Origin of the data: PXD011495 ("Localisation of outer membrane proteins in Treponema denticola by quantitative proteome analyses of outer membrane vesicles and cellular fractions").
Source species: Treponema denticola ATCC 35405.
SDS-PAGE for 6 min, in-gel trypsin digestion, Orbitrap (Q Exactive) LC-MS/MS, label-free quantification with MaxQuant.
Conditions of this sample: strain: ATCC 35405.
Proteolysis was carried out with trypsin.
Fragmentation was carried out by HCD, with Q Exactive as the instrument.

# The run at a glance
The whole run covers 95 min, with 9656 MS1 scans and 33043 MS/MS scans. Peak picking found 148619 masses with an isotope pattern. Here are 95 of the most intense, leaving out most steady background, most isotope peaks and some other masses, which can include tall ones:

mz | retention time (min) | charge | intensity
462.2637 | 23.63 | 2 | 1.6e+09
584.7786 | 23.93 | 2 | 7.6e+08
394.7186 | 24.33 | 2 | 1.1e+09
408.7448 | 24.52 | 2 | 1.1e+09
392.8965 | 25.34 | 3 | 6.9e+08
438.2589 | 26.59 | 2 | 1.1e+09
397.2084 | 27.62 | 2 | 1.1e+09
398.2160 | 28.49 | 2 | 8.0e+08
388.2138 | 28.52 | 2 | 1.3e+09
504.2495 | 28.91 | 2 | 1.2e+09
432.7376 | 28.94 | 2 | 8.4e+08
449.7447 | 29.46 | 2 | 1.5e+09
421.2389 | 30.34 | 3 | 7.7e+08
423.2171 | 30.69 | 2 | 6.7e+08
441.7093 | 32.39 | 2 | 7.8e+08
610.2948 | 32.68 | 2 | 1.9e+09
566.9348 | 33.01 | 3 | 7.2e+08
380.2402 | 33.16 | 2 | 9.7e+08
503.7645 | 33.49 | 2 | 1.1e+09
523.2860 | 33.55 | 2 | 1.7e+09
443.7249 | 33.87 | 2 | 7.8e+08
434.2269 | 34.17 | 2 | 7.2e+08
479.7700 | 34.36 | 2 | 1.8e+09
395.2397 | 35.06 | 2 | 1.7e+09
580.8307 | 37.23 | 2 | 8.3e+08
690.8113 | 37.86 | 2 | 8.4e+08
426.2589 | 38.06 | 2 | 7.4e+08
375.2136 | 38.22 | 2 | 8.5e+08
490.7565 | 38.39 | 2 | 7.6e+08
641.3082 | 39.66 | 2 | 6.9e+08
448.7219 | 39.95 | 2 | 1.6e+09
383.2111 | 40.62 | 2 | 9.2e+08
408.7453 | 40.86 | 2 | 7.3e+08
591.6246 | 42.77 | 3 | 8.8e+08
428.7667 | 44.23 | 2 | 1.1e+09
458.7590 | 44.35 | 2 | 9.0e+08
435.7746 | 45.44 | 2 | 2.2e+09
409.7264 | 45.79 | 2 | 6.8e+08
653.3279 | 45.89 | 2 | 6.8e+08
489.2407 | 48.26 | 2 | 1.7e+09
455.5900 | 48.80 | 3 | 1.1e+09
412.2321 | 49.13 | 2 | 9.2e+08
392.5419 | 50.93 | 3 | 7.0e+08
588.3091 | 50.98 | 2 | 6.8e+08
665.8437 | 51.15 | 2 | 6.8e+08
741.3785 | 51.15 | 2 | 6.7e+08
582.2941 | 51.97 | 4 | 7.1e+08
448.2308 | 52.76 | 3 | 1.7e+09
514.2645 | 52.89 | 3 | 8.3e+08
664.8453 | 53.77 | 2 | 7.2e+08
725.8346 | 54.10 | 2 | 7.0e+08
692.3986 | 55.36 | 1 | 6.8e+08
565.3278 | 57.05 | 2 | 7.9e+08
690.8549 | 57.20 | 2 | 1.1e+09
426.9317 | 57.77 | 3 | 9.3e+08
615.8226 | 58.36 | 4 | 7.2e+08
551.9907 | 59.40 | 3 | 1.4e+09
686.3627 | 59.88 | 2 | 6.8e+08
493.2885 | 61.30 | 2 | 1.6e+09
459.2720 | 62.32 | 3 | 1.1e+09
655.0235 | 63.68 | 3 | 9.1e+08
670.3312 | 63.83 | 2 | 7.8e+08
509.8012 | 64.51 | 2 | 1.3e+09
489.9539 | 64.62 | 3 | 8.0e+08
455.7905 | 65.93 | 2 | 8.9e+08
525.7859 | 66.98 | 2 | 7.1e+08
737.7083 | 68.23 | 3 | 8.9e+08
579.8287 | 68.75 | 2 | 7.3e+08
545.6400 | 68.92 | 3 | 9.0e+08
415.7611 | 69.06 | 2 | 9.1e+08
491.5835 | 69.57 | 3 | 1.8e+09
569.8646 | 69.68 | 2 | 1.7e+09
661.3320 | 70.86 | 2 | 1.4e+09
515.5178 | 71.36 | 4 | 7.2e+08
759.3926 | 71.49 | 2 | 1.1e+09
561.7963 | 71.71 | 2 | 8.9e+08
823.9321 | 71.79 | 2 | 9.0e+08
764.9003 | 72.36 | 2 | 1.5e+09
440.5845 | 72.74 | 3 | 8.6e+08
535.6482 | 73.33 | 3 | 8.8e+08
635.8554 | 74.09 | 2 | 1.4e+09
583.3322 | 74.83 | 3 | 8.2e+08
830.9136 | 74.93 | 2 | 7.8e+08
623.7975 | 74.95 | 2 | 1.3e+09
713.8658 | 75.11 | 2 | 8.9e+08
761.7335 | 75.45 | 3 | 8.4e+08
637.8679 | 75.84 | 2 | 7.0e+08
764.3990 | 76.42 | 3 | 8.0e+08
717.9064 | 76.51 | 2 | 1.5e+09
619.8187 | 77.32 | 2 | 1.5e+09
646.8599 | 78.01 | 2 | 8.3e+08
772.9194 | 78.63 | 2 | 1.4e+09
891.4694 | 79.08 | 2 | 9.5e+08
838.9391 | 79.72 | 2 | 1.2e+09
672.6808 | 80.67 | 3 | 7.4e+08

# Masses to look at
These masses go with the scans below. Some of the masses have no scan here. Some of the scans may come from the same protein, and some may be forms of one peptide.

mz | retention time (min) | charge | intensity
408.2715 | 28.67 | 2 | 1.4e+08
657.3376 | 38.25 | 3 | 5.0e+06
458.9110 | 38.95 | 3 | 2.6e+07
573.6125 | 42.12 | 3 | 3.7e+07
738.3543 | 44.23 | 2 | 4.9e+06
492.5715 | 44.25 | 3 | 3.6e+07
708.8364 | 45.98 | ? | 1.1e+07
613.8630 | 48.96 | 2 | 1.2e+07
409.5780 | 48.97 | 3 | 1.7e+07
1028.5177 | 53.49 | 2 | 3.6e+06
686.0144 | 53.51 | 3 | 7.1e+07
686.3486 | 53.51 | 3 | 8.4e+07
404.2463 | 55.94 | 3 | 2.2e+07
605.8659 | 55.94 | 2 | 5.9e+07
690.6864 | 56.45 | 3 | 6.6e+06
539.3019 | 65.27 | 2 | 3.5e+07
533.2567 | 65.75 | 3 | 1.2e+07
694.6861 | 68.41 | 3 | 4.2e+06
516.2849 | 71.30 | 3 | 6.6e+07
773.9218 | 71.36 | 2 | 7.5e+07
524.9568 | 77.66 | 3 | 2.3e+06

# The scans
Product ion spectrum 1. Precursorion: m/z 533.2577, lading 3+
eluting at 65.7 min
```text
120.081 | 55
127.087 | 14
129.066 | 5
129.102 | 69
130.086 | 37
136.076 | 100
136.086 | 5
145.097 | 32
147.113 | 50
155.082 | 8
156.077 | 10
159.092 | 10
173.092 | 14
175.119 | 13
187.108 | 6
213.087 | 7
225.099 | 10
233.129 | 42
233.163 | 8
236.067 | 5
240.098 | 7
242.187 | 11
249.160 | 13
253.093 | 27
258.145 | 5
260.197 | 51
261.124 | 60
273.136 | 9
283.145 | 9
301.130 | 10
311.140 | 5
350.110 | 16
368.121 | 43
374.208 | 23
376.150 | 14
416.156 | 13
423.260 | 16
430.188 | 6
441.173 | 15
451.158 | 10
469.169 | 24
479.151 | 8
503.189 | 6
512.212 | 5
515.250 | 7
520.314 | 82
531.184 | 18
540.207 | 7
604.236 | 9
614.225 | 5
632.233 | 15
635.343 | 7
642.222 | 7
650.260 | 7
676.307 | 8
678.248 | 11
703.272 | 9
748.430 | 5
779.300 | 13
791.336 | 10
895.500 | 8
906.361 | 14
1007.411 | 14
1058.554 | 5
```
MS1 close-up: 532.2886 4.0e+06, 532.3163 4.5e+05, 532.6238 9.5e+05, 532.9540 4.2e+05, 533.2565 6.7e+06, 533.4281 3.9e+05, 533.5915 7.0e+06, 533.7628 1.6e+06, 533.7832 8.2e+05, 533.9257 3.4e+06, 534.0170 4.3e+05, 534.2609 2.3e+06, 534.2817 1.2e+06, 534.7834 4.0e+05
Possible identities: unknown

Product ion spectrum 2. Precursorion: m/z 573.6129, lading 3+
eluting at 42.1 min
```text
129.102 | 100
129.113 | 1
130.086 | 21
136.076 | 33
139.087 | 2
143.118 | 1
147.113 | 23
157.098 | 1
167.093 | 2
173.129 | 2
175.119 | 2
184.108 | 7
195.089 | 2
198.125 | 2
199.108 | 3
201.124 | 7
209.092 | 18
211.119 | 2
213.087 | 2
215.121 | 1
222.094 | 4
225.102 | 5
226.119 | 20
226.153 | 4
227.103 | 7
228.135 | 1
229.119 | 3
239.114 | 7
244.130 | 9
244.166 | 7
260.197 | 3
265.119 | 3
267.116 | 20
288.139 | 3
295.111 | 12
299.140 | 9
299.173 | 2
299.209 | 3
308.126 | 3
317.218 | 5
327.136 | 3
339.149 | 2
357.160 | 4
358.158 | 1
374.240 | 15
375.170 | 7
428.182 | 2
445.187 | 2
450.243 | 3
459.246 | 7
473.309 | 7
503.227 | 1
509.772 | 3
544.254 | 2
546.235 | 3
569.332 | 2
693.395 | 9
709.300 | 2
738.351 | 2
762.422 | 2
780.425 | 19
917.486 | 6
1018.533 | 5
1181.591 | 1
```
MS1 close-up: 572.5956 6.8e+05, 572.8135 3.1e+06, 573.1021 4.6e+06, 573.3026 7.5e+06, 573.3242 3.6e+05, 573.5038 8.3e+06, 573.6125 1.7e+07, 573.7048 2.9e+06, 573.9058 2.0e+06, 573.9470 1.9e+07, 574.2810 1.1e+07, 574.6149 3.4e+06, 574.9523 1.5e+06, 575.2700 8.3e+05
Possible identities:
1. DKMYYTHSGYVGGLK: secure, 99%
Ions assigned: 129.10: y1-H2O | 130.09: y1-NH3 | 136.08: Y immonium | 147.11: y1 | 157.10: internal VG | 211.12: internal TH-CO | 226.12: b2-H2O | 227.10: b2-NH3 | 228.14: internal GGL | 239.11: internal TH | 244.13: b2 | 260.20: y2 | 265.12: internal YT | 267.12: internal MY-CO | 295.11: internal MY | 299.14: internal YY-CO | 299.21: y3-H2O | 308.13: internal SGY | 317.22: y3 | 327.14: internal YY | 357.16: b3-H2O | 374.24: y4 | 375.17: b3 | 428.18: internal YYT | 445.19: internal HSGY | 450.24: y9-H2O^2+ | 459.25: y9^2+ | 473.31: y5 | 509.77: y10^2+ | 693.40: y7 | 738.35: y13^2+ | 762.42: y8-H2O | 780.43: y8 | 917.49: y9 | 1018.53: y10 | 1181.59: y11

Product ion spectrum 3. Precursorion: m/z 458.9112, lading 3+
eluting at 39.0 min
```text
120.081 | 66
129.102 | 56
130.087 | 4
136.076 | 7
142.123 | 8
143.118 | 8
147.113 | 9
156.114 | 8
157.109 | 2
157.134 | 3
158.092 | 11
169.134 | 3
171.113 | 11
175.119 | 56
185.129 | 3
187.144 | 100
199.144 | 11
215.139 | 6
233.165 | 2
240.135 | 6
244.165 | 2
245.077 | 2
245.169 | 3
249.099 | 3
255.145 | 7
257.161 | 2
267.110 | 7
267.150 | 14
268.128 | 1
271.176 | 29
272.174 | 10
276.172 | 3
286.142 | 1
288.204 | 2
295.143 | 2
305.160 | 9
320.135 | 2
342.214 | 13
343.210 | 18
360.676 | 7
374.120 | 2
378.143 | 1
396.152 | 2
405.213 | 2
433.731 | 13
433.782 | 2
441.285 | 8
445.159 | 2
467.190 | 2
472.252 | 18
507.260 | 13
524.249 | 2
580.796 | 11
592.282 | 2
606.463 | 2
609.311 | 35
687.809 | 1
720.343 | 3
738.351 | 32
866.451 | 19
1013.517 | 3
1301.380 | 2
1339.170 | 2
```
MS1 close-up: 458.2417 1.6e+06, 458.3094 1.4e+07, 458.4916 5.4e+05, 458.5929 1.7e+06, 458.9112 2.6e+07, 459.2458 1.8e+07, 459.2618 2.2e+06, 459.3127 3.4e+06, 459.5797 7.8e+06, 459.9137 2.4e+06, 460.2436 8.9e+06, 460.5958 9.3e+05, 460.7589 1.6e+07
Possible identities:
1. TIFFKEHEAPR: secure, 99%
Ions assigned: 120.08: F immonium | 157.11: y1-H2O | 158.09: y1-NH3 | 175.12: y1 | 187.14: a2 | 215.14: b2 | 249.10: internal EH-H2O | 255.15: y2-NH3 | 267.11: internal EH | 267.15: internal FF-CO | 272.17: y2 | 276.17: internal FK | 295.14: internal FF | 305.16: y5^2+ | 343.21: y3 | 360.68: y6-H2O^2+ | 378.14: internal EHE-H2O | 396.15: internal EHE | 405.21: internal FKE | 433.73: y7^2+ | 467.19: internal EHEA | 472.25: y4 | 507.26: y8^2+ | 524.25: internal KEHE | 580.80: y9^2+ | 592.28: y5-NH3 | 609.31: y5 | 720.34: y6-H2O | 738.35: y6 | 866.45: y7 | 1013.52: y8

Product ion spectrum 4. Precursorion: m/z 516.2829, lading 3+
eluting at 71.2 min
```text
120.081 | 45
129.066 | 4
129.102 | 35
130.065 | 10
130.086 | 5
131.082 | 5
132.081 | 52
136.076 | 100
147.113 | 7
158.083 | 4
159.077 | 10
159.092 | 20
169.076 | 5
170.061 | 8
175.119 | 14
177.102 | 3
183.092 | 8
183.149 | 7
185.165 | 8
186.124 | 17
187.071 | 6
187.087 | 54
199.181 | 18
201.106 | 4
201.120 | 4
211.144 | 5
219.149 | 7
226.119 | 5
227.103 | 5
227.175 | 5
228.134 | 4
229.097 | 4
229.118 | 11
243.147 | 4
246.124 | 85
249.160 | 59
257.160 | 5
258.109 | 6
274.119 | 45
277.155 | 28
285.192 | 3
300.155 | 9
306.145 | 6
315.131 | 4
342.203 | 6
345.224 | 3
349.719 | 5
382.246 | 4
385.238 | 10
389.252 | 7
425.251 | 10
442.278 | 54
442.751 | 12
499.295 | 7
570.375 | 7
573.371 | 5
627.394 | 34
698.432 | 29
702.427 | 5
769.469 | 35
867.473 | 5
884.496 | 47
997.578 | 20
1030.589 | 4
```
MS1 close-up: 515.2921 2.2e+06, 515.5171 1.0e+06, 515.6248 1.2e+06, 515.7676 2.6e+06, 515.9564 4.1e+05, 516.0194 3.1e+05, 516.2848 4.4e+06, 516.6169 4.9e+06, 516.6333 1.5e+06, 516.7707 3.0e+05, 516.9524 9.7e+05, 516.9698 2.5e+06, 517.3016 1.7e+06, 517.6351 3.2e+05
Possible identities:
1. SWYLIDAAGKPLGR: secure, 99%
Ions assigned: 129.07: internal AG | 136.08: Y immonium | 159.09: W immonium | 175.12: y1 | 183.15: internal PL-CO | 186.12: internal GK | 187.07: internal DA | 199.18: internal LI-CO | 211.14: internal PL | 227.18: internal LI | 229.12: internal ID | 246.12: a2 | 249.16: internal YL-CO | 257.16: internal AGK | 258.11: internal DAA | 274.12: b2 | 277.16: internal YL | 300.16: internal IDA | 315.13: internal DAAG | 342.20: internal LID | 345.22: y3 | 349.72: y7^2+ | 385.24: y8^2+ | 425.25: y4-NH3 | 442.28: y4 | 442.75: y9^2+ | 499.30: y10^2+ | 570.38: y5 | 627.39: y6 | 698.43: y7 | 769.47: y8 | 867.47: y9-NH3 | 884.50: y9 | 997.58: y10
Further peaks fit a co-eluting peptide: TGFVINTLEAINKK/3 at m/z 516.63, with 147.11: y1 | 159.08: b2 | 306.15: b3 | 389.25: y3 | 573.37: y5 | 1030.59: y9

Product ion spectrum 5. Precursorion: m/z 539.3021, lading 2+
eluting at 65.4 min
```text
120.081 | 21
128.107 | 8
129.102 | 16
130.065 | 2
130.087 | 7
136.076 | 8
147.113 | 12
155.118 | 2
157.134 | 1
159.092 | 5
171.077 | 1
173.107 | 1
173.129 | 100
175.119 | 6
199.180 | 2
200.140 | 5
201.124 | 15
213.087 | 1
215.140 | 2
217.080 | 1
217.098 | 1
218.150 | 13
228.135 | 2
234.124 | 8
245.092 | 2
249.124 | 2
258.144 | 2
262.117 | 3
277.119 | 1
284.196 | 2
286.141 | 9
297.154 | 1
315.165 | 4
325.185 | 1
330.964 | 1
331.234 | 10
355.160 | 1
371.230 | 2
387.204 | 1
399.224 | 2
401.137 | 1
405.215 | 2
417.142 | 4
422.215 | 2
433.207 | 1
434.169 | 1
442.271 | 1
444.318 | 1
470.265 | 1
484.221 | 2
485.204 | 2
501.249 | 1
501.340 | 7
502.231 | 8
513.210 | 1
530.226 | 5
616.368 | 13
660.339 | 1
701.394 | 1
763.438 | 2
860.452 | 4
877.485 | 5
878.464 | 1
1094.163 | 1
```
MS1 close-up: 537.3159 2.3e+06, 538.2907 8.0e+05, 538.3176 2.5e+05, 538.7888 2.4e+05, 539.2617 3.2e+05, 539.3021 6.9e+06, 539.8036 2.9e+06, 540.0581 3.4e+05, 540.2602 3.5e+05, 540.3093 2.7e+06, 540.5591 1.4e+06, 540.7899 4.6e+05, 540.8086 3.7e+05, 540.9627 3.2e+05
Possible identities:
1. SINFN[Deamidated]GLIAK: secure, 99%
Ions assigned: 120.08: F immonium | 129.10: y1-H2O | 130.09: y1-NH3 | 147.11: y1 | 173.13: a2 | 200.14: y2-H2O | 201.12: b2 | 218.15: y2 | 228.14: internal IN | 234.12: internal NF-CO | 262.12: internal NF | 284.20: internal GLI | 286.14: internal N[Deamidated]GL | 297.15: b3-H2O | 315.17: b3 | 331.23: y3 | 399.22: internal N[Deamidated]GLI | 433.21: internal FN[Deamidated]GL | 434.17: internal NFN[Deamidated]G | 444.32: y4 | 501.34: y5 | 616.37: y6 | 763.44: y7 | 860.45: b8 | 877.49: y8

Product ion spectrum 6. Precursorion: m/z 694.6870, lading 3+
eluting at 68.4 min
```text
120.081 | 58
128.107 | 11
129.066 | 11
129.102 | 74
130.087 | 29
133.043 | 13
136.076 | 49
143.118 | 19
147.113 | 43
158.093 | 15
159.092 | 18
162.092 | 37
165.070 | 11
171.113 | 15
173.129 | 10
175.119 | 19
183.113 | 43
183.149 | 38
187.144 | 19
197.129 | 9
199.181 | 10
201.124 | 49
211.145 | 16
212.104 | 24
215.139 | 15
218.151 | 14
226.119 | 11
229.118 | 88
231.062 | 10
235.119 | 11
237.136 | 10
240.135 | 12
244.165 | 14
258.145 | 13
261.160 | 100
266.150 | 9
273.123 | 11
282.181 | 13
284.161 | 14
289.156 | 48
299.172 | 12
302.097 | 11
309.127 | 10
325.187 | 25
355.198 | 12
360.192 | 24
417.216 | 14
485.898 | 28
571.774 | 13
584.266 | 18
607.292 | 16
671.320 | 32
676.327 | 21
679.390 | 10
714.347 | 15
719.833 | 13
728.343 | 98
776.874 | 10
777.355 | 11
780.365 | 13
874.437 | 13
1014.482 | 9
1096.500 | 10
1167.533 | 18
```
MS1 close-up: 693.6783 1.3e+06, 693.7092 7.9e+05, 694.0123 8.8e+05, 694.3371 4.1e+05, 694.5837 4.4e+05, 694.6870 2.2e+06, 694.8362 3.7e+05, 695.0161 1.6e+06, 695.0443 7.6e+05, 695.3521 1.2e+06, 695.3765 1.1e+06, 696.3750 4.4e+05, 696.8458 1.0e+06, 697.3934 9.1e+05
Possible identities:
1. [Delta:H(2)C(2)]-VYAGPEHPHQAQNPIAVEV: probable, 90%
Ions assigned: 136.08: Y immonium | 226.12: internal AGP | 229.12: y2-H2O | 261.16: a2 | 282.18: internal PIA | 289.16: b2 | 325.19: internal NPI | 360.19: b3 | 417.22: b4 | 571.77: b10^2+ | 607.29: b11^2+ | 671.32: b12^2+ | 719.83: b13-NH3^2+ | 728.34: b13^2+ | 776.87: b14^2+ | 780.37: b7 | 1014.48: b9

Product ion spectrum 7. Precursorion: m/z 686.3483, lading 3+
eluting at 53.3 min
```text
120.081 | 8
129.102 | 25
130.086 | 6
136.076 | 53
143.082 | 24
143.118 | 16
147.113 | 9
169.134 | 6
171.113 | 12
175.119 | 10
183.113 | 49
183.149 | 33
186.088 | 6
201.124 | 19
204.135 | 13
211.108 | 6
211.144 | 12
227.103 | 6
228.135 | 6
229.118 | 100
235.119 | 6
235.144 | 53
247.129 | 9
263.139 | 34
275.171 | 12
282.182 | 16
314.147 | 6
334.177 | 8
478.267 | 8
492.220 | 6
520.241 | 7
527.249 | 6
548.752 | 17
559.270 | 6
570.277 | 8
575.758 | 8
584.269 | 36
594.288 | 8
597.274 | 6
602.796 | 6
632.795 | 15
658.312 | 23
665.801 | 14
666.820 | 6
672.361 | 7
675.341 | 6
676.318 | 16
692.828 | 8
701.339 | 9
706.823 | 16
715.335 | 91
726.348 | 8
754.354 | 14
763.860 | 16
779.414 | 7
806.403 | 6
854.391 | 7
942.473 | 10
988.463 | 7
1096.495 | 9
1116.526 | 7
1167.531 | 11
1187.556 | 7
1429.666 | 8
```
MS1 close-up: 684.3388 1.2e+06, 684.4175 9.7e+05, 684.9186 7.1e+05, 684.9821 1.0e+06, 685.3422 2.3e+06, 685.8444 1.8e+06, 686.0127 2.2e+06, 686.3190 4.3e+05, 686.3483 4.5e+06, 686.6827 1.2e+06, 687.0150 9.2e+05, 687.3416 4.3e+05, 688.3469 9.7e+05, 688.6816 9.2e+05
Possible identities:
1. VYAGPEHPHQAQNPIAVEV picked at isotope +1: secure, 99%
Ions assigned: 136.08: Y immonium | 143.12: internal AV-CO | 171.11: internal AV | 183.15: internal PI-CO | 211.14: internal PI | 227.10: internal PE | 229.12: y2-H2O | 235.12: internal HP | 235.14: a2 | 247.13: y2 | 263.14: b2 | 282.18: internal PIA | 314.15: internal AQN | 334.18: b3 | 594.29: b11^2+ | 658.31: b12^2+ | 676.32: internal PHQAQN | 706.82: b13-NH3^2+ | 715.34: b13^2+ | 754.35: b7 | 763.86: b14^2+ | 988.46: b9 | 1116.53: b10 | 1187.56: b11 | 1429.67: b13

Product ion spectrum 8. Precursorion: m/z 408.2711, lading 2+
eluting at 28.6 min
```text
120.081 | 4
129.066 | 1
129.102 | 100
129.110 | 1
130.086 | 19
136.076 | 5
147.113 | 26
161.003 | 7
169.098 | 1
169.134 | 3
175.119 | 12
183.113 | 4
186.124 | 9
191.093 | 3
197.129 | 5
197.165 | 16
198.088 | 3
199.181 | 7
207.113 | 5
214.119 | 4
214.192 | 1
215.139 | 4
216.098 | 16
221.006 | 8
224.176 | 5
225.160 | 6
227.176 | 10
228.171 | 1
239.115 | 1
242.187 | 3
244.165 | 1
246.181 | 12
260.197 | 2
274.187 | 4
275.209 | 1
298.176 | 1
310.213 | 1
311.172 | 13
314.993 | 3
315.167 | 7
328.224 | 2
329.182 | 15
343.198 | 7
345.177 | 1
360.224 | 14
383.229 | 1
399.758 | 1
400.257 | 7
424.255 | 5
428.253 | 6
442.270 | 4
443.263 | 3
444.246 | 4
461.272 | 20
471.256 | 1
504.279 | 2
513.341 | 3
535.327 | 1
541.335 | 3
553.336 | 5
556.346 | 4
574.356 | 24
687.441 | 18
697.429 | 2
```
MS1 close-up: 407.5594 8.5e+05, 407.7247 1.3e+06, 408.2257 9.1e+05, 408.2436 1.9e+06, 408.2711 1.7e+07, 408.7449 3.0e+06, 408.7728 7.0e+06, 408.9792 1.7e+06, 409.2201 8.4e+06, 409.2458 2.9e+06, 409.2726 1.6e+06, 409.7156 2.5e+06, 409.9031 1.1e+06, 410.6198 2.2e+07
Possible identities:
1. KLLTNVK: secure, 99%
Ions assigned: 129.10: y1-H2O | 130.09: y1-NH3 | 147.11: y1 | 214.19: a2 | 224.18: b2-H2O | 225.16: b2-NH3 | 228.17: y2-H2O | 242.19: b2 | 246.18: y2 | 310.21: internal LLT-H2O | 311.17: internal LTN-H2O | 315.17: internal TNV | 328.22: internal LLT | 329.18: internal LTN | 343.20: y3-NH3 | 360.22: y3 | 399.76: parent-NH3^2+ | 428.25: internal LTNV | 443.26: y4-H2O | 444.25: y4-NH3 | 461.27: y4 | 553.34: b5-NH3 | 556.35: y5-H2O | 574.36: y5 | 687.44: y6

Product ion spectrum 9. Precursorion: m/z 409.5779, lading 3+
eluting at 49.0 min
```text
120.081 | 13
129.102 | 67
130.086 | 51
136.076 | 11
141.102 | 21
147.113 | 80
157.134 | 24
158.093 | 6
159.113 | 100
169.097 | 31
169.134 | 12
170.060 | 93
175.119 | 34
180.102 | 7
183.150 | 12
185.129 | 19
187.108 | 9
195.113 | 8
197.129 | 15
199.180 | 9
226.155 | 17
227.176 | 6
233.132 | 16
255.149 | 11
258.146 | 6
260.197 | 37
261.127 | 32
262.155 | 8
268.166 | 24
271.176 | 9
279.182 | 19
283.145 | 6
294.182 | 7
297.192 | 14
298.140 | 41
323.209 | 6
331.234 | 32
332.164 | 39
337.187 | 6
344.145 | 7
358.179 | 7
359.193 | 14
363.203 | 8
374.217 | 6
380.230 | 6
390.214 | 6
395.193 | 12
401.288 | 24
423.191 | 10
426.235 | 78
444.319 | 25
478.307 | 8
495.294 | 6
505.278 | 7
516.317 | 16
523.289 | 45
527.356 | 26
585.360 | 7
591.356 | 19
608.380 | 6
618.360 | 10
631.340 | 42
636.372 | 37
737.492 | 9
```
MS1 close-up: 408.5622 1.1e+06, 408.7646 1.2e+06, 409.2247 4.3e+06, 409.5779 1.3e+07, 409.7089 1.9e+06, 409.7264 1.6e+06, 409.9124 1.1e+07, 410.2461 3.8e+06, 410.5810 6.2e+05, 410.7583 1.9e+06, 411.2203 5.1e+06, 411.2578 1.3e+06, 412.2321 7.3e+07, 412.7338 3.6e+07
Possible identities:
1. KPAEPLM[Oxidation]IAIK: secure, 99%
Ions assigned: 129.10: y1-H2O | 130.09: y1-NH3 | 147.11: y1 | 226.16: b2 | 260.20: y2 | 279.18: b3-H2O | 297.19: b3 | 298.14: internal PAE | 331.23: y3 | 332.16: internal M[Oxidation]IA | 358.18: internal PLM[Oxidation] | 395.19: internal PAEP | 426.24: b4 | 444.32: y4 | 495.29: a5 | 505.28: b5-H2O | 523.29: b5 | 527.36: y5-CH4SO | 591.36: y5 | 608.38: a6 | 618.36: b6-H2O | 636.37: b6 | 737.49: y7-CH4SO

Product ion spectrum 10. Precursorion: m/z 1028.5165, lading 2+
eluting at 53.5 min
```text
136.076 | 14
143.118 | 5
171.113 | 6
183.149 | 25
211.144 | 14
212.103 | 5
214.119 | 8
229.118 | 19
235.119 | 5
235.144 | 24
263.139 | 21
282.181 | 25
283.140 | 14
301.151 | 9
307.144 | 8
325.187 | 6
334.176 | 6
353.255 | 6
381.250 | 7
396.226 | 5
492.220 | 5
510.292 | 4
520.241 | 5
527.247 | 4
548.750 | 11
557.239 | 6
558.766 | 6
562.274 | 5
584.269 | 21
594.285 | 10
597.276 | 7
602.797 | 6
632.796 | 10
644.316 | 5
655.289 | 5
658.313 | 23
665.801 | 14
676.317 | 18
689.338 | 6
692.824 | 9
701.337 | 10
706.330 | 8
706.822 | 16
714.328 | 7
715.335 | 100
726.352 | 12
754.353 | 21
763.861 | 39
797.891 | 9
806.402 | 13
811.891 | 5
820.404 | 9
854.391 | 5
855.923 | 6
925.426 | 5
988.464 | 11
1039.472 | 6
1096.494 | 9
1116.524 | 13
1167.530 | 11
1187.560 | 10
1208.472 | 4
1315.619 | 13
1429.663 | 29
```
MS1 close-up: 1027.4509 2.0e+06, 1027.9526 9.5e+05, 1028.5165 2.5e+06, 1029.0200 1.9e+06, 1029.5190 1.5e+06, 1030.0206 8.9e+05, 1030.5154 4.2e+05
Against scan 6, the neutral mass is about 26.02 Da lighter. Shifted by that mass, divided by the ion's charge: that scan's b2 to 263.14, b3 to 334.18, b7 to 754.35, b9 to 988.46, b10^2+ to 558.77.
Possible identities:
1. VYAGPEHPHQAQNPIAVEV: secure, 99%
Ions assigned: 136.08: Y immonium | 143.12: internal AV-CO | 171.11: internal AV | 183.15: internal PI-CO | 211.14: internal PI | 212.10: internal NP | 229.12: y2-H2O | 235.12: internal HP | 235.14: a2 | 263.14: b2 | 282.18: internal PIA | 325.19: internal NPI | 334.18: b3 | 381.25: internal PIAV | 396.23: internal NPIA | 510.29: internal PIAVE | 558.77: b10^2+ | 562.27: internal PHQAQ | 594.29: b11^2+ | 658.31: b12^2+ | 676.32: internal PHQAQN | 706.33: b13-H2O^2+ | 706.82: b13-NH3^2+ | 715.34: b13^2+ | 754.35: b7 | 763.86: b14^2+ | 811.89: b15-NH3^2+ | 820.40: b15^2+ | 855.92: b16^2+ | 988.46: b9 | 1116.52: b10 | 1187.56: b11 | 1315.62: b12 | 1429.66: b13

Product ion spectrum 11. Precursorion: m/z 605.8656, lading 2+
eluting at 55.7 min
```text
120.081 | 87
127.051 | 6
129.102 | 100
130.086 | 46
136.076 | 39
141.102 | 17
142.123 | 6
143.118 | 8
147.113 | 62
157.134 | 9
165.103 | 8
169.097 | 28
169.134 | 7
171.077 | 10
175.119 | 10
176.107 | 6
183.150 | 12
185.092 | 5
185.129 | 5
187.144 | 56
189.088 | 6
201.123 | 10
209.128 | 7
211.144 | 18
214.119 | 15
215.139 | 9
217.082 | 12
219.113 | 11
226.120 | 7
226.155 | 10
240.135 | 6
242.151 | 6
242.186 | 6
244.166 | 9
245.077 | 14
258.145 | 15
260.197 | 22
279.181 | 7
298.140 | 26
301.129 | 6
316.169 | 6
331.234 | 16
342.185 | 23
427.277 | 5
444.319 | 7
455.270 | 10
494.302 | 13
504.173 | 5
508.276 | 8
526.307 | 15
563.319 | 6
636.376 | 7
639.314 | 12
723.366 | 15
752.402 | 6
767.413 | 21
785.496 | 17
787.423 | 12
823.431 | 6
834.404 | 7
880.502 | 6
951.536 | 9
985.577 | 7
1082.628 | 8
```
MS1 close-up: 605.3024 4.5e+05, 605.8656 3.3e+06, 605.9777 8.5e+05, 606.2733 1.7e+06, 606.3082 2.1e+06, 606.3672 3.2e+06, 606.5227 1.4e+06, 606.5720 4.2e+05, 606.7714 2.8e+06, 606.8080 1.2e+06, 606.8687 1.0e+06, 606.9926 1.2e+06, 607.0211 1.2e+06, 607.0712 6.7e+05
Relative to scan 9, this peptide measures about 16.00 Da lighter. The peaks in common include that scan's b2, b6, y1, y2, y3 and y4.
Possible identities:
1. KPAEPLMIAIK: secure, 99%
Ions assigned: 129.10: y1-H2O | 130.09: y1-NH3 | 147.11: y1 | 209.13: b2-NH3 | 226.16: b2 | 242.19: y2-H2O | 260.20: y2 | 279.18: b3-H2O | 298.14: internal PAE | 316.17: internal MIA | 331.23: y3 | 342.19: internal PLM | 444.32: y4 | 455.27: internal PLMI | 508.28: internal PAEPL | 526.31: internal PLMIA | 636.38: b6 | 639.31: internal PAEPLM | 767.41: b7 | 785.50: y7 | 880.50: b8 | 951.54: b9 | 985.58: y9 | 1082.63: y10

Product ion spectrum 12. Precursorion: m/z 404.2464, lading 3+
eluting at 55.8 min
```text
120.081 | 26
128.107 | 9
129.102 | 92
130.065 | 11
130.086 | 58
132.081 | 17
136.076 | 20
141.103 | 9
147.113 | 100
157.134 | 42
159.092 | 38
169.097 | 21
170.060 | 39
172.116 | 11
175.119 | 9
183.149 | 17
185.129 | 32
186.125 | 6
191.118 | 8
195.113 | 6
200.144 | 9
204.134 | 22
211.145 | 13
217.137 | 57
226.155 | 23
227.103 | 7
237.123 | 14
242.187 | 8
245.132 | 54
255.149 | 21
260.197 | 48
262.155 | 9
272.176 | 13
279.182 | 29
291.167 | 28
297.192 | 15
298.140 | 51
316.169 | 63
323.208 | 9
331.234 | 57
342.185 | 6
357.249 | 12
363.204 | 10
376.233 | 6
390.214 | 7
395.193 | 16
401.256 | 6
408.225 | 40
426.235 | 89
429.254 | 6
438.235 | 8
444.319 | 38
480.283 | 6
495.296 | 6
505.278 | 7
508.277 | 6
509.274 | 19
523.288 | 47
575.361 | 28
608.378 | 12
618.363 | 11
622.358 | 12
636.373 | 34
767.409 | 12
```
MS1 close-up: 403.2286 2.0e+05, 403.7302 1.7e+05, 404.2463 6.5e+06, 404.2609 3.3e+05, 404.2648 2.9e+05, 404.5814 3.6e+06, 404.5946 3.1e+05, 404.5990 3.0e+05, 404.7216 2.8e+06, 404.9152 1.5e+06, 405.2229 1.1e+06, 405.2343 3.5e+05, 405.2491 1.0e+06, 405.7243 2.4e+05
Same neutral mass as scan 11, at another charge and at about the same time. Recurring here: that scan's b2, b6, b7, y1, y2, y3 and y4.
Possible identities:
1. KPAEPLMIAIK: secure, 99%
Ions assigned: 129.10: y1-H2O | 130.09: y1-NH3 | 141.10: internal PA-CO | 147.11: y1 | 157.13: internal IA-CO | 169.10: internal PA | 183.15: internal PL-CO | 185.13: internal IA | 211.15: internal PL | 217.14: internal LM-CO | 226.16: b2 | 227.10: internal EP | 242.19: y2-H2O | 245.13: internal LM | 260.20: y2 | 279.18: b3-H2O | 297.19: b3 | 298.14: internal PAE | 316.17: internal MIA | 331.23: y3 | 342.19: internal PLM | 395.19: internal PAEP | 408.23: b4-H2O | 426.24: b4 | 429.25: internal LMIA | 444.32: y4 | 495.30: a5 | 505.28: b5-H2O | 508.28: internal PAEPL | 523.29: b5 | 575.36: y5 | 608.38: a6 | 618.36: b6-H2O | 636.37: b6 | 767.41: b7
Further peaks fit a co-eluting peptide: WLAFSGK/2 at m/z 404.72, with 204.13: y2 | 291.17: y3 | 438.24: y4 | 509.27: y5 | 622.36: y6

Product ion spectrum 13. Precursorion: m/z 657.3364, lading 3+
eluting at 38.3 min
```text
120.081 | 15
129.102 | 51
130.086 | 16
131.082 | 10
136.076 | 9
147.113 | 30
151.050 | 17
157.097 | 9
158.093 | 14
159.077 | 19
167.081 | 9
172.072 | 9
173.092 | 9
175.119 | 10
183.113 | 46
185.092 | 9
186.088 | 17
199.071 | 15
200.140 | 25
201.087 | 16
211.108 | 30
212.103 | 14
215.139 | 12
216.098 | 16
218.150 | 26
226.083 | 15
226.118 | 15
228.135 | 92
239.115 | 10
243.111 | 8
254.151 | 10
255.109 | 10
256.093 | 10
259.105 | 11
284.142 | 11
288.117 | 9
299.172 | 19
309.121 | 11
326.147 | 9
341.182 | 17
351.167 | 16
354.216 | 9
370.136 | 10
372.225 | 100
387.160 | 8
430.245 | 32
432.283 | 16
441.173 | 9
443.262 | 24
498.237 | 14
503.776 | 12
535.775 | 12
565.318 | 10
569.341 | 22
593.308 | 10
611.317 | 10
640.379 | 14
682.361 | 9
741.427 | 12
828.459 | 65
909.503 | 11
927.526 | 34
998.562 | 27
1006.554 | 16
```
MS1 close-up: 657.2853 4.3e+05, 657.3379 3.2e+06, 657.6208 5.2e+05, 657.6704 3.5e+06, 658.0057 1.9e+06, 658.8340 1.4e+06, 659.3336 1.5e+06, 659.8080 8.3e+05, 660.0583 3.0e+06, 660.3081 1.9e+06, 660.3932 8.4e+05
Possible identities:
1. LNASAESGNQAVSTAHTIAK: secure, 99%
Ions assigned: 129.10: y1-H2O | 130.09: y1-NH3 | 147.11: y1 | 200.14: a2 | 211.11: b2-NH3 | 218.15: y2 | 228.14: b2 | 259.11: internal SGN | 288.12: internal SAE | 299.17: b3 | 387.16: internal SGNQ | 432.28: y4 | 569.34: y5 | 640.38: y6 | 741.43: y7 | 828.46: y8 | 927.53: y9 | 998.56: y10

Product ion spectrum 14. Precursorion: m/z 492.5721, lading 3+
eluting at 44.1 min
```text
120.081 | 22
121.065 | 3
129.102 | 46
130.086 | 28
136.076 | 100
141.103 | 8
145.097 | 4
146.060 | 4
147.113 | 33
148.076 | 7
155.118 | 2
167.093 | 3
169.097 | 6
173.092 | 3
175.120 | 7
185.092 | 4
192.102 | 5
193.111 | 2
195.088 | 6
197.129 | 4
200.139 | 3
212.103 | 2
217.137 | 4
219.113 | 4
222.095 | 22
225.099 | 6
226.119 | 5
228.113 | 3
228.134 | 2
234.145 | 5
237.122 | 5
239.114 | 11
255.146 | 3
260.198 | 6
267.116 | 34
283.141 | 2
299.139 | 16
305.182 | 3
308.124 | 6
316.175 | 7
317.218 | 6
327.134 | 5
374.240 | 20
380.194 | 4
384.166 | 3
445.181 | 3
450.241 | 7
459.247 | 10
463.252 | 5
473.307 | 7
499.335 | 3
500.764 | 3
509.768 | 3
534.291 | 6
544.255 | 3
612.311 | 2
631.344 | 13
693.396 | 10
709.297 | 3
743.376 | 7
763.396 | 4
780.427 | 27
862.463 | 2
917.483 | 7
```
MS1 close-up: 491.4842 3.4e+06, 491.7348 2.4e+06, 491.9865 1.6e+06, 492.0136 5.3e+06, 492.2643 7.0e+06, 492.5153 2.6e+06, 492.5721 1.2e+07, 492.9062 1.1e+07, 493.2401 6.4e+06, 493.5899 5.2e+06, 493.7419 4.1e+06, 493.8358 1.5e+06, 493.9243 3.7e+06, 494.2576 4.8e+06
Against scan 2, the neutral mass is about 243.12 Da lighter. The peaks in common include that scan's y3, y4, y5, y7, y8, y9, y9^2+ and y10^2+.
Possible identities:
1. MYYTHSGYVGGLK: secure, 99%
Ions assigned: 129.10: y1-H2O | 130.09: y1-NH3 | 136.08: Y immonium | 147.11: y1 | 225.10: internal HS | 228.13: internal GGL | 239.11: internal TH | 260.20: y2 | 267.12: a2 | 299.14: internal YY-CO | 308.12: internal SGY | 317.22: y3 | 327.13: internal YY | 374.24: y4 | 445.18: internal HSGY | 450.24: y9-H2O^2+ | 459.25: y9^2+ | 473.31: y5 | 500.76: y10-H2O^2+ | 509.77: y10^2+ | 693.40: y7 | 763.40: y8-NH3 | 780.43: y8 | 917.48: y9

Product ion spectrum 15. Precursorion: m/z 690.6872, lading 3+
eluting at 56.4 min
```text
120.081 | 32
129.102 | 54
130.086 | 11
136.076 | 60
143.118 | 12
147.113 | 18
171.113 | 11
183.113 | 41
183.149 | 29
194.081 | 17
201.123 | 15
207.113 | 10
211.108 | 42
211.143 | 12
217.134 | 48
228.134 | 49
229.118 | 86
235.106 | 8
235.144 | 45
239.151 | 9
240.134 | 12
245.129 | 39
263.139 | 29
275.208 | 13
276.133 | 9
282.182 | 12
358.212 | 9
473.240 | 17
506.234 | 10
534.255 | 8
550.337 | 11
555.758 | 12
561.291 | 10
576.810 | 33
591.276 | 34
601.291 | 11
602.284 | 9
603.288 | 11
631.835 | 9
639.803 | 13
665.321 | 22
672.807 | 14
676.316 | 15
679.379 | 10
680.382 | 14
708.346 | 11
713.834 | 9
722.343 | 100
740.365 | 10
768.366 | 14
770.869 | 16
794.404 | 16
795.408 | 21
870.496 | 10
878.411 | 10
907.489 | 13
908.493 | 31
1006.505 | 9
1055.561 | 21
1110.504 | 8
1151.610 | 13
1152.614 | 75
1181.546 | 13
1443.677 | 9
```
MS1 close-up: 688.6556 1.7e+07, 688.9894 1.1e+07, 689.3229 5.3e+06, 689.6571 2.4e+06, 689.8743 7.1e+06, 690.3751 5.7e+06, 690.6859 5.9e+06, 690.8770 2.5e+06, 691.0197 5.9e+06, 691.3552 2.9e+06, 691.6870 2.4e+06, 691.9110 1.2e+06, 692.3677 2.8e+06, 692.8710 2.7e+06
Possible identities:
1. VYAGPE[Methyl]HPHQAQNPIAVEV: outside chance, 35%
Ions assigned: 136.08: Y immonium | 229.12: y2-H2O | 235.14: a2 | 245.13: b2-H2O | 263.14: b2 | 282.18: internal PIA | 601.29: b11^2+ | 665.32: b12^2+ | 676.32: internal PHQAQN | 713.83: b13-NH3^2+ | 722.34: b13^2+ | 768.37: b7 | 770.87: b14^2+ | 1443.68: b13

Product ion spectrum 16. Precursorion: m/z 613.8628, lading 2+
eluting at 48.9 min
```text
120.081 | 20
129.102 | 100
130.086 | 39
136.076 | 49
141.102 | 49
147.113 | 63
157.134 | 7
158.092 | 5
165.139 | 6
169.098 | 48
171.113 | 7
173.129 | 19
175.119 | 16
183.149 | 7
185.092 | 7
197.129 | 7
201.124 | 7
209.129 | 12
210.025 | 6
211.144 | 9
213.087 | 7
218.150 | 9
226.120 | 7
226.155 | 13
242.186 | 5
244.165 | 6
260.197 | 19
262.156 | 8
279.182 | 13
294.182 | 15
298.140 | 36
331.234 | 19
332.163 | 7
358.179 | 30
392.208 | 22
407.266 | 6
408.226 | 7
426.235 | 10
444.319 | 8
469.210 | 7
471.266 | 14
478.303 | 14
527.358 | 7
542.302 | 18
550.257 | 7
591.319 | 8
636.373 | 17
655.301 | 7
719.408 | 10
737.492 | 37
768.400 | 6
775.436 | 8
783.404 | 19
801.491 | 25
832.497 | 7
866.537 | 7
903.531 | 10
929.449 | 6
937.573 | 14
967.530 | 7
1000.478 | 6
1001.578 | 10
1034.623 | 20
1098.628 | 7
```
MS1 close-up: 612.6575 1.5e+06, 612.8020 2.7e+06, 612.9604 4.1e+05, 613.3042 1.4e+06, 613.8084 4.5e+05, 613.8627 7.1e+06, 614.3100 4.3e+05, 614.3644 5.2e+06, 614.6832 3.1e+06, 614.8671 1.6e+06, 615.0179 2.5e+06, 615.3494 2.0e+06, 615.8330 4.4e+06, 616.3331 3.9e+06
The same neutral mass as scan 9, at another charge and at about the same time. Shared peaks include that scan's b2, b4, b6, y1, y2, y3 and y4.
Possible identities:
1. KPAEPLM[Oxidation]IAIK: secure, 99%
Ions assigned: 129.10: y1-H2O | 130.09: y1-NH3 | 147.11: y1 | 209.13: b2-NH3 | 226.16: b2 | 242.19: y2-H2O | 260.20: y2 | 279.18: b3-H2O | 298.14: internal PAE | 331.23: y3 | 332.16: internal M[Oxidation]IA | 358.18: internal PLM[Oxidation] | 392.21: b7^2+ | 408.23: b4-H2O | 426.24: b4 | 444.32: y4 | 471.27: internal PLM[Oxidation]I | 527.36: y5-CH4SO | 542.30: internal PLM[Oxidation]IA | 636.37: b6 | 719.41: b7-CH4SO | 737.49: y7-CH4SO | 783.40: b7 | 801.49: y7 | 832.50: b8-CH4SO | 866.54: y8-CH4SO | 903.53: b9-CH4SO | 937.57: y9-CH4SO | 967.53: b9 | 1001.58: y9 | 1034.62: y10-CH4SO | 1098.63: y10

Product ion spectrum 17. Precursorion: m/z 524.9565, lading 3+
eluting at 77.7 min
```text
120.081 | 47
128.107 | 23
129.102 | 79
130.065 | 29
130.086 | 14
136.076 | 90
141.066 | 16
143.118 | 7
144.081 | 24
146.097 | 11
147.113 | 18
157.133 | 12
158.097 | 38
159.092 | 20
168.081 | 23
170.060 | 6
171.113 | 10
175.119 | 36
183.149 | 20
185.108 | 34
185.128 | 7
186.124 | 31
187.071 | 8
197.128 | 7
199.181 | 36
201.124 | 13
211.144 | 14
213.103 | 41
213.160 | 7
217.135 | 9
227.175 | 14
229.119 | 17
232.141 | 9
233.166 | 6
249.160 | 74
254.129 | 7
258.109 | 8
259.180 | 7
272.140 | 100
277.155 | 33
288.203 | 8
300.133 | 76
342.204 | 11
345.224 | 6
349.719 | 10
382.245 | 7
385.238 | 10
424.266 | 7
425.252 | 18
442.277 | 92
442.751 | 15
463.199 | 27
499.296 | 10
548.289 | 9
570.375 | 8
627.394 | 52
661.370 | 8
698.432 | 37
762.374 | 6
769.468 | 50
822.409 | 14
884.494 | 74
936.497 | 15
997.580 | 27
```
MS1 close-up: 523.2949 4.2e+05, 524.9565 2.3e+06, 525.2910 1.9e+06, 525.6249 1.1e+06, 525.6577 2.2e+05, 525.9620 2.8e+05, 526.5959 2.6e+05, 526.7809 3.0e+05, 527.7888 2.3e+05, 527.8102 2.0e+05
Relative to scan 4, the neutral mass is about 26.02 Da heavier. The peaks in common include scan 4's y7, y7^2+, y8, y8^2+, y9, y9^2+, y10 and y10^2+. Shifted by that mass: that scan's b2 to 300.13.
Possible identities:
1. [Delta:H(2)C(2)]-SWYLIDAAGKPLGR: probable, 85%
Ions assigned: 136.08: Y immonium | 143.12: internal LG-CO | 159.09: W immonium | 171.11: internal LG | 175.12: y1 | 183.15: internal PL-CO | 186.12: internal GK | 187.07: internal DA | 199.18: internal LI-CO | 201.12: internal ID-CO | 211.14: internal PL | 227.18: internal LI | 229.12: internal ID | 232.14: y2 | 249.16: internal YL-CO | 258.11: internal DAA | 272.14: a2 | 277.16: internal YL | 300.13: b2 | 342.20: internal LID | 345.22: y3 | 349.72: y7^2+ | 385.24: y8^2+ | 424.27: y4-H2O | 425.25: y4-NH3 | 442.28: y4 | 442.75: y9^2+ | 463.20: b3 | 499.30: y10^2+ | 570.38: y5 | 627.39: y6 | 698.43: y7 | 769.47: y8 | 884.49: y9 | 997.58: y10

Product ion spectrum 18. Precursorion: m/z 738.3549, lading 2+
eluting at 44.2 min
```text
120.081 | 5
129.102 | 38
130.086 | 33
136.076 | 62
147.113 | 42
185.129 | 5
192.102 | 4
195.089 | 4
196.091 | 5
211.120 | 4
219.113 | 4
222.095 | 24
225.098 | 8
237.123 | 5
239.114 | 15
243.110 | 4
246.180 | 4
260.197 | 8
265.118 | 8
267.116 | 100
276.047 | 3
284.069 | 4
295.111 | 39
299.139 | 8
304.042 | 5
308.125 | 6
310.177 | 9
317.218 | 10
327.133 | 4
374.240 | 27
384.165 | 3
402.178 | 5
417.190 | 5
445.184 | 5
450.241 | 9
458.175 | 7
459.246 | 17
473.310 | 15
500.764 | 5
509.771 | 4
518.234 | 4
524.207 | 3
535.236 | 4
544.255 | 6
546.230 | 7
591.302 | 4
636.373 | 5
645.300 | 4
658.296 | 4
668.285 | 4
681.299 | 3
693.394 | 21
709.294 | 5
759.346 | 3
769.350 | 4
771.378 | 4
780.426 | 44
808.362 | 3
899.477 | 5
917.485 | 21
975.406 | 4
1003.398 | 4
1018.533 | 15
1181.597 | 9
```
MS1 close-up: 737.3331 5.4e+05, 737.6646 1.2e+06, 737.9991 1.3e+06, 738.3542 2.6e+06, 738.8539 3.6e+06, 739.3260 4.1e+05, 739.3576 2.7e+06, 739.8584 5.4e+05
The same neutral mass as scan 14, at another charge and at about the same time. The peaks in common include scan 14's y3, y4, y5, y7, y8, y9, y9^2+ and y10^2+.
Possible identities:
1. MYYTHSGYVGGLK: secure, 99%
Ions assigned: 129.10: y1-H2O | 130.09: y1-NH3 | 136.08: Y immonium | 147.11: y1 | 211.12: internal TH-CO | 225.10: internal HS | 237.12: internal YT-CO | 239.11: internal TH | 260.20: y2 | 265.12: internal YT | 267.12: a2 | 295.11: b2 | 299.14: internal YY-CO | 308.13: internal SGY | 310.18: y6-NH3^2+ | 317.22: y3 | 327.13: internal YY | 374.24: y4 | 384.17: internal YTH-H2O | 402.18: internal YTH | 445.18: internal HSGY | 450.24: y9-H2O^2+ | 458.18: b3 | 459.25: y9^2+ | 473.31: y5 | 500.76: y10-H2O^2+ | 509.77: y10^2+ | 591.30: y11^2+ | 636.37: y6 | 693.39: y7 | 780.43: y8 | 899.48: y9-H2O | 917.49: y9 | 975.41: a8 | 1003.40: b8 | 1018.53: y10 | 1181.60: y11

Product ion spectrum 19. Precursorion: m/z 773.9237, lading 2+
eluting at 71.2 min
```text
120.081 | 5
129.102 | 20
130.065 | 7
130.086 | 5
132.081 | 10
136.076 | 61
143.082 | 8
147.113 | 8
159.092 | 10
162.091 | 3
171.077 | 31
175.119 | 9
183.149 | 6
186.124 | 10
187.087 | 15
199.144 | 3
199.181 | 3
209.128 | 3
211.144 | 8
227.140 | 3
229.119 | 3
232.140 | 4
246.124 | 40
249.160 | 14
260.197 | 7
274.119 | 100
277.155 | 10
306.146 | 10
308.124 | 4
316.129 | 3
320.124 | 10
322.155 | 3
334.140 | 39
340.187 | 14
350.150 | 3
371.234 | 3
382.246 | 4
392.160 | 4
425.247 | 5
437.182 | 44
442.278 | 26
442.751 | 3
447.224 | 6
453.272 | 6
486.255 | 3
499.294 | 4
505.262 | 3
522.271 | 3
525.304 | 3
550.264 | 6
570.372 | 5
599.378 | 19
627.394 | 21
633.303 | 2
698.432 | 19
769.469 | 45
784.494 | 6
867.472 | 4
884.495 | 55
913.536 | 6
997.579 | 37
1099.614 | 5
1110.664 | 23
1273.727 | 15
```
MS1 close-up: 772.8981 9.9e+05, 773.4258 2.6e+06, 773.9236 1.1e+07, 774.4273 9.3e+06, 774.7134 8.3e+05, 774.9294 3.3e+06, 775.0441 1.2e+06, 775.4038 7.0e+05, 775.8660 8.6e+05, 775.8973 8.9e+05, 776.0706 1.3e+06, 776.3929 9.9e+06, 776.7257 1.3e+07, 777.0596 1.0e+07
The same neutral mass as scan 4, in a different charge state and at about the same time. The peaks in common include that scan's y5, y6, y7, y8, y9, y9^2+, y10 and y10^2+.
Possible identities:
1. SWYLIDAAGKPLGR: secure, 99%
Ions assigned: 136.08: Y immonium | 143.08: internal AA | 159.09: W immonium | 175.12: y1 | 183.15: internal PL-CO | 186.12: internal GK | 211.14: internal PL | 229.12: internal ID | 232.14: y2 | 246.12: a2 | 249.16: internal YL-CO | 274.12: b2 | 277.16: internal YL | 322.16: internal WY-CO | 350.15: internal WY | 425.25: y4-NH3 | 437.18: b3 | 442.28: y4 | 442.75: y9^2+ | 499.29: y10^2+ | 522.27: a4 | 550.26: b4 | 570.37: y5 | 627.39: y6 | 698.43: y7 | 769.47: y8 | 867.47: y9-NH3 | 884.50: y9 | 997.58: y10 | 1110.66: y11 | 1273.73: y12

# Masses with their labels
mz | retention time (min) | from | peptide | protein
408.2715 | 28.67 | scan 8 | KLLTNVK | rplM
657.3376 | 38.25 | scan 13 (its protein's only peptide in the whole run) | LNASAESGNQAVSTAHTIAK | Methyl-accepting chemotaxis protein (Q73MX0) (rests on one peptide)
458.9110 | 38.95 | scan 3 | TIFFKEHEAPR | rplM
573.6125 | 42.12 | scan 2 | DKMYYTHSGYVGGLK | rplM
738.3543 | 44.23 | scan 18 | MYYTHSGYVGGLK | rplM
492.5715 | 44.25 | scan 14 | MYYTHSGYVGGLK | rplM
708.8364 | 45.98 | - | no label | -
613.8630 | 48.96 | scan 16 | KPAEPLM[Oxidation]IAIK | rplM
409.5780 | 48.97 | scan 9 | KPAEPLM[Oxidation]IAIK | rplM
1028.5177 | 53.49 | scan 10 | VYAGPEHPHQAQNPIAVEV | rplM
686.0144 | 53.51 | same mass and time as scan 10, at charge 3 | VYAGPEHPHQAQNPIAVEV | rplM
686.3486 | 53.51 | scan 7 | VYAGPEHPHQAQNPIAVEV picked at isotope +1 | rplM
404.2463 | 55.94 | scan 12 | KPAEPLMIAIK | rplM
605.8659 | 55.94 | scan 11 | KPAEPLMIAIK | rplM
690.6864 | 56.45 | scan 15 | VYAGPE[Methyl]HPHQAQNPIAVEV (only a guess) | rplM, if the peptide is right
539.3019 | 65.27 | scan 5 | SINFN[Deamidated]GLIAK | rplM
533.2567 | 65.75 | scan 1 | no label | -
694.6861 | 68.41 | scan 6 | [Delta:H(2)C(2)]-VYAGPEHPHQAQNPIAVEV | rplM
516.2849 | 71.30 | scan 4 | SWYLIDAAGKPLGR | rplM
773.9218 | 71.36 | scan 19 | SWYLIDAAGKPLGR | rplM
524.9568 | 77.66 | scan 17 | [Delta:H(2)C(2)]-SWYLIDAAGKPLGR | rplM

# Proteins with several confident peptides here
- Scans 2, 3, 4, 5, 6, 7, 8, 9, 10, 11, 12, 14, 16, 17, 18 and 19: 8 peptides of Large ribosomal subunit protein uL13 (rplM, Q73PE7). These scans cover residues 3-27, 71-106 and 117-142 of its 142 residues. Scan 15 may belong here too.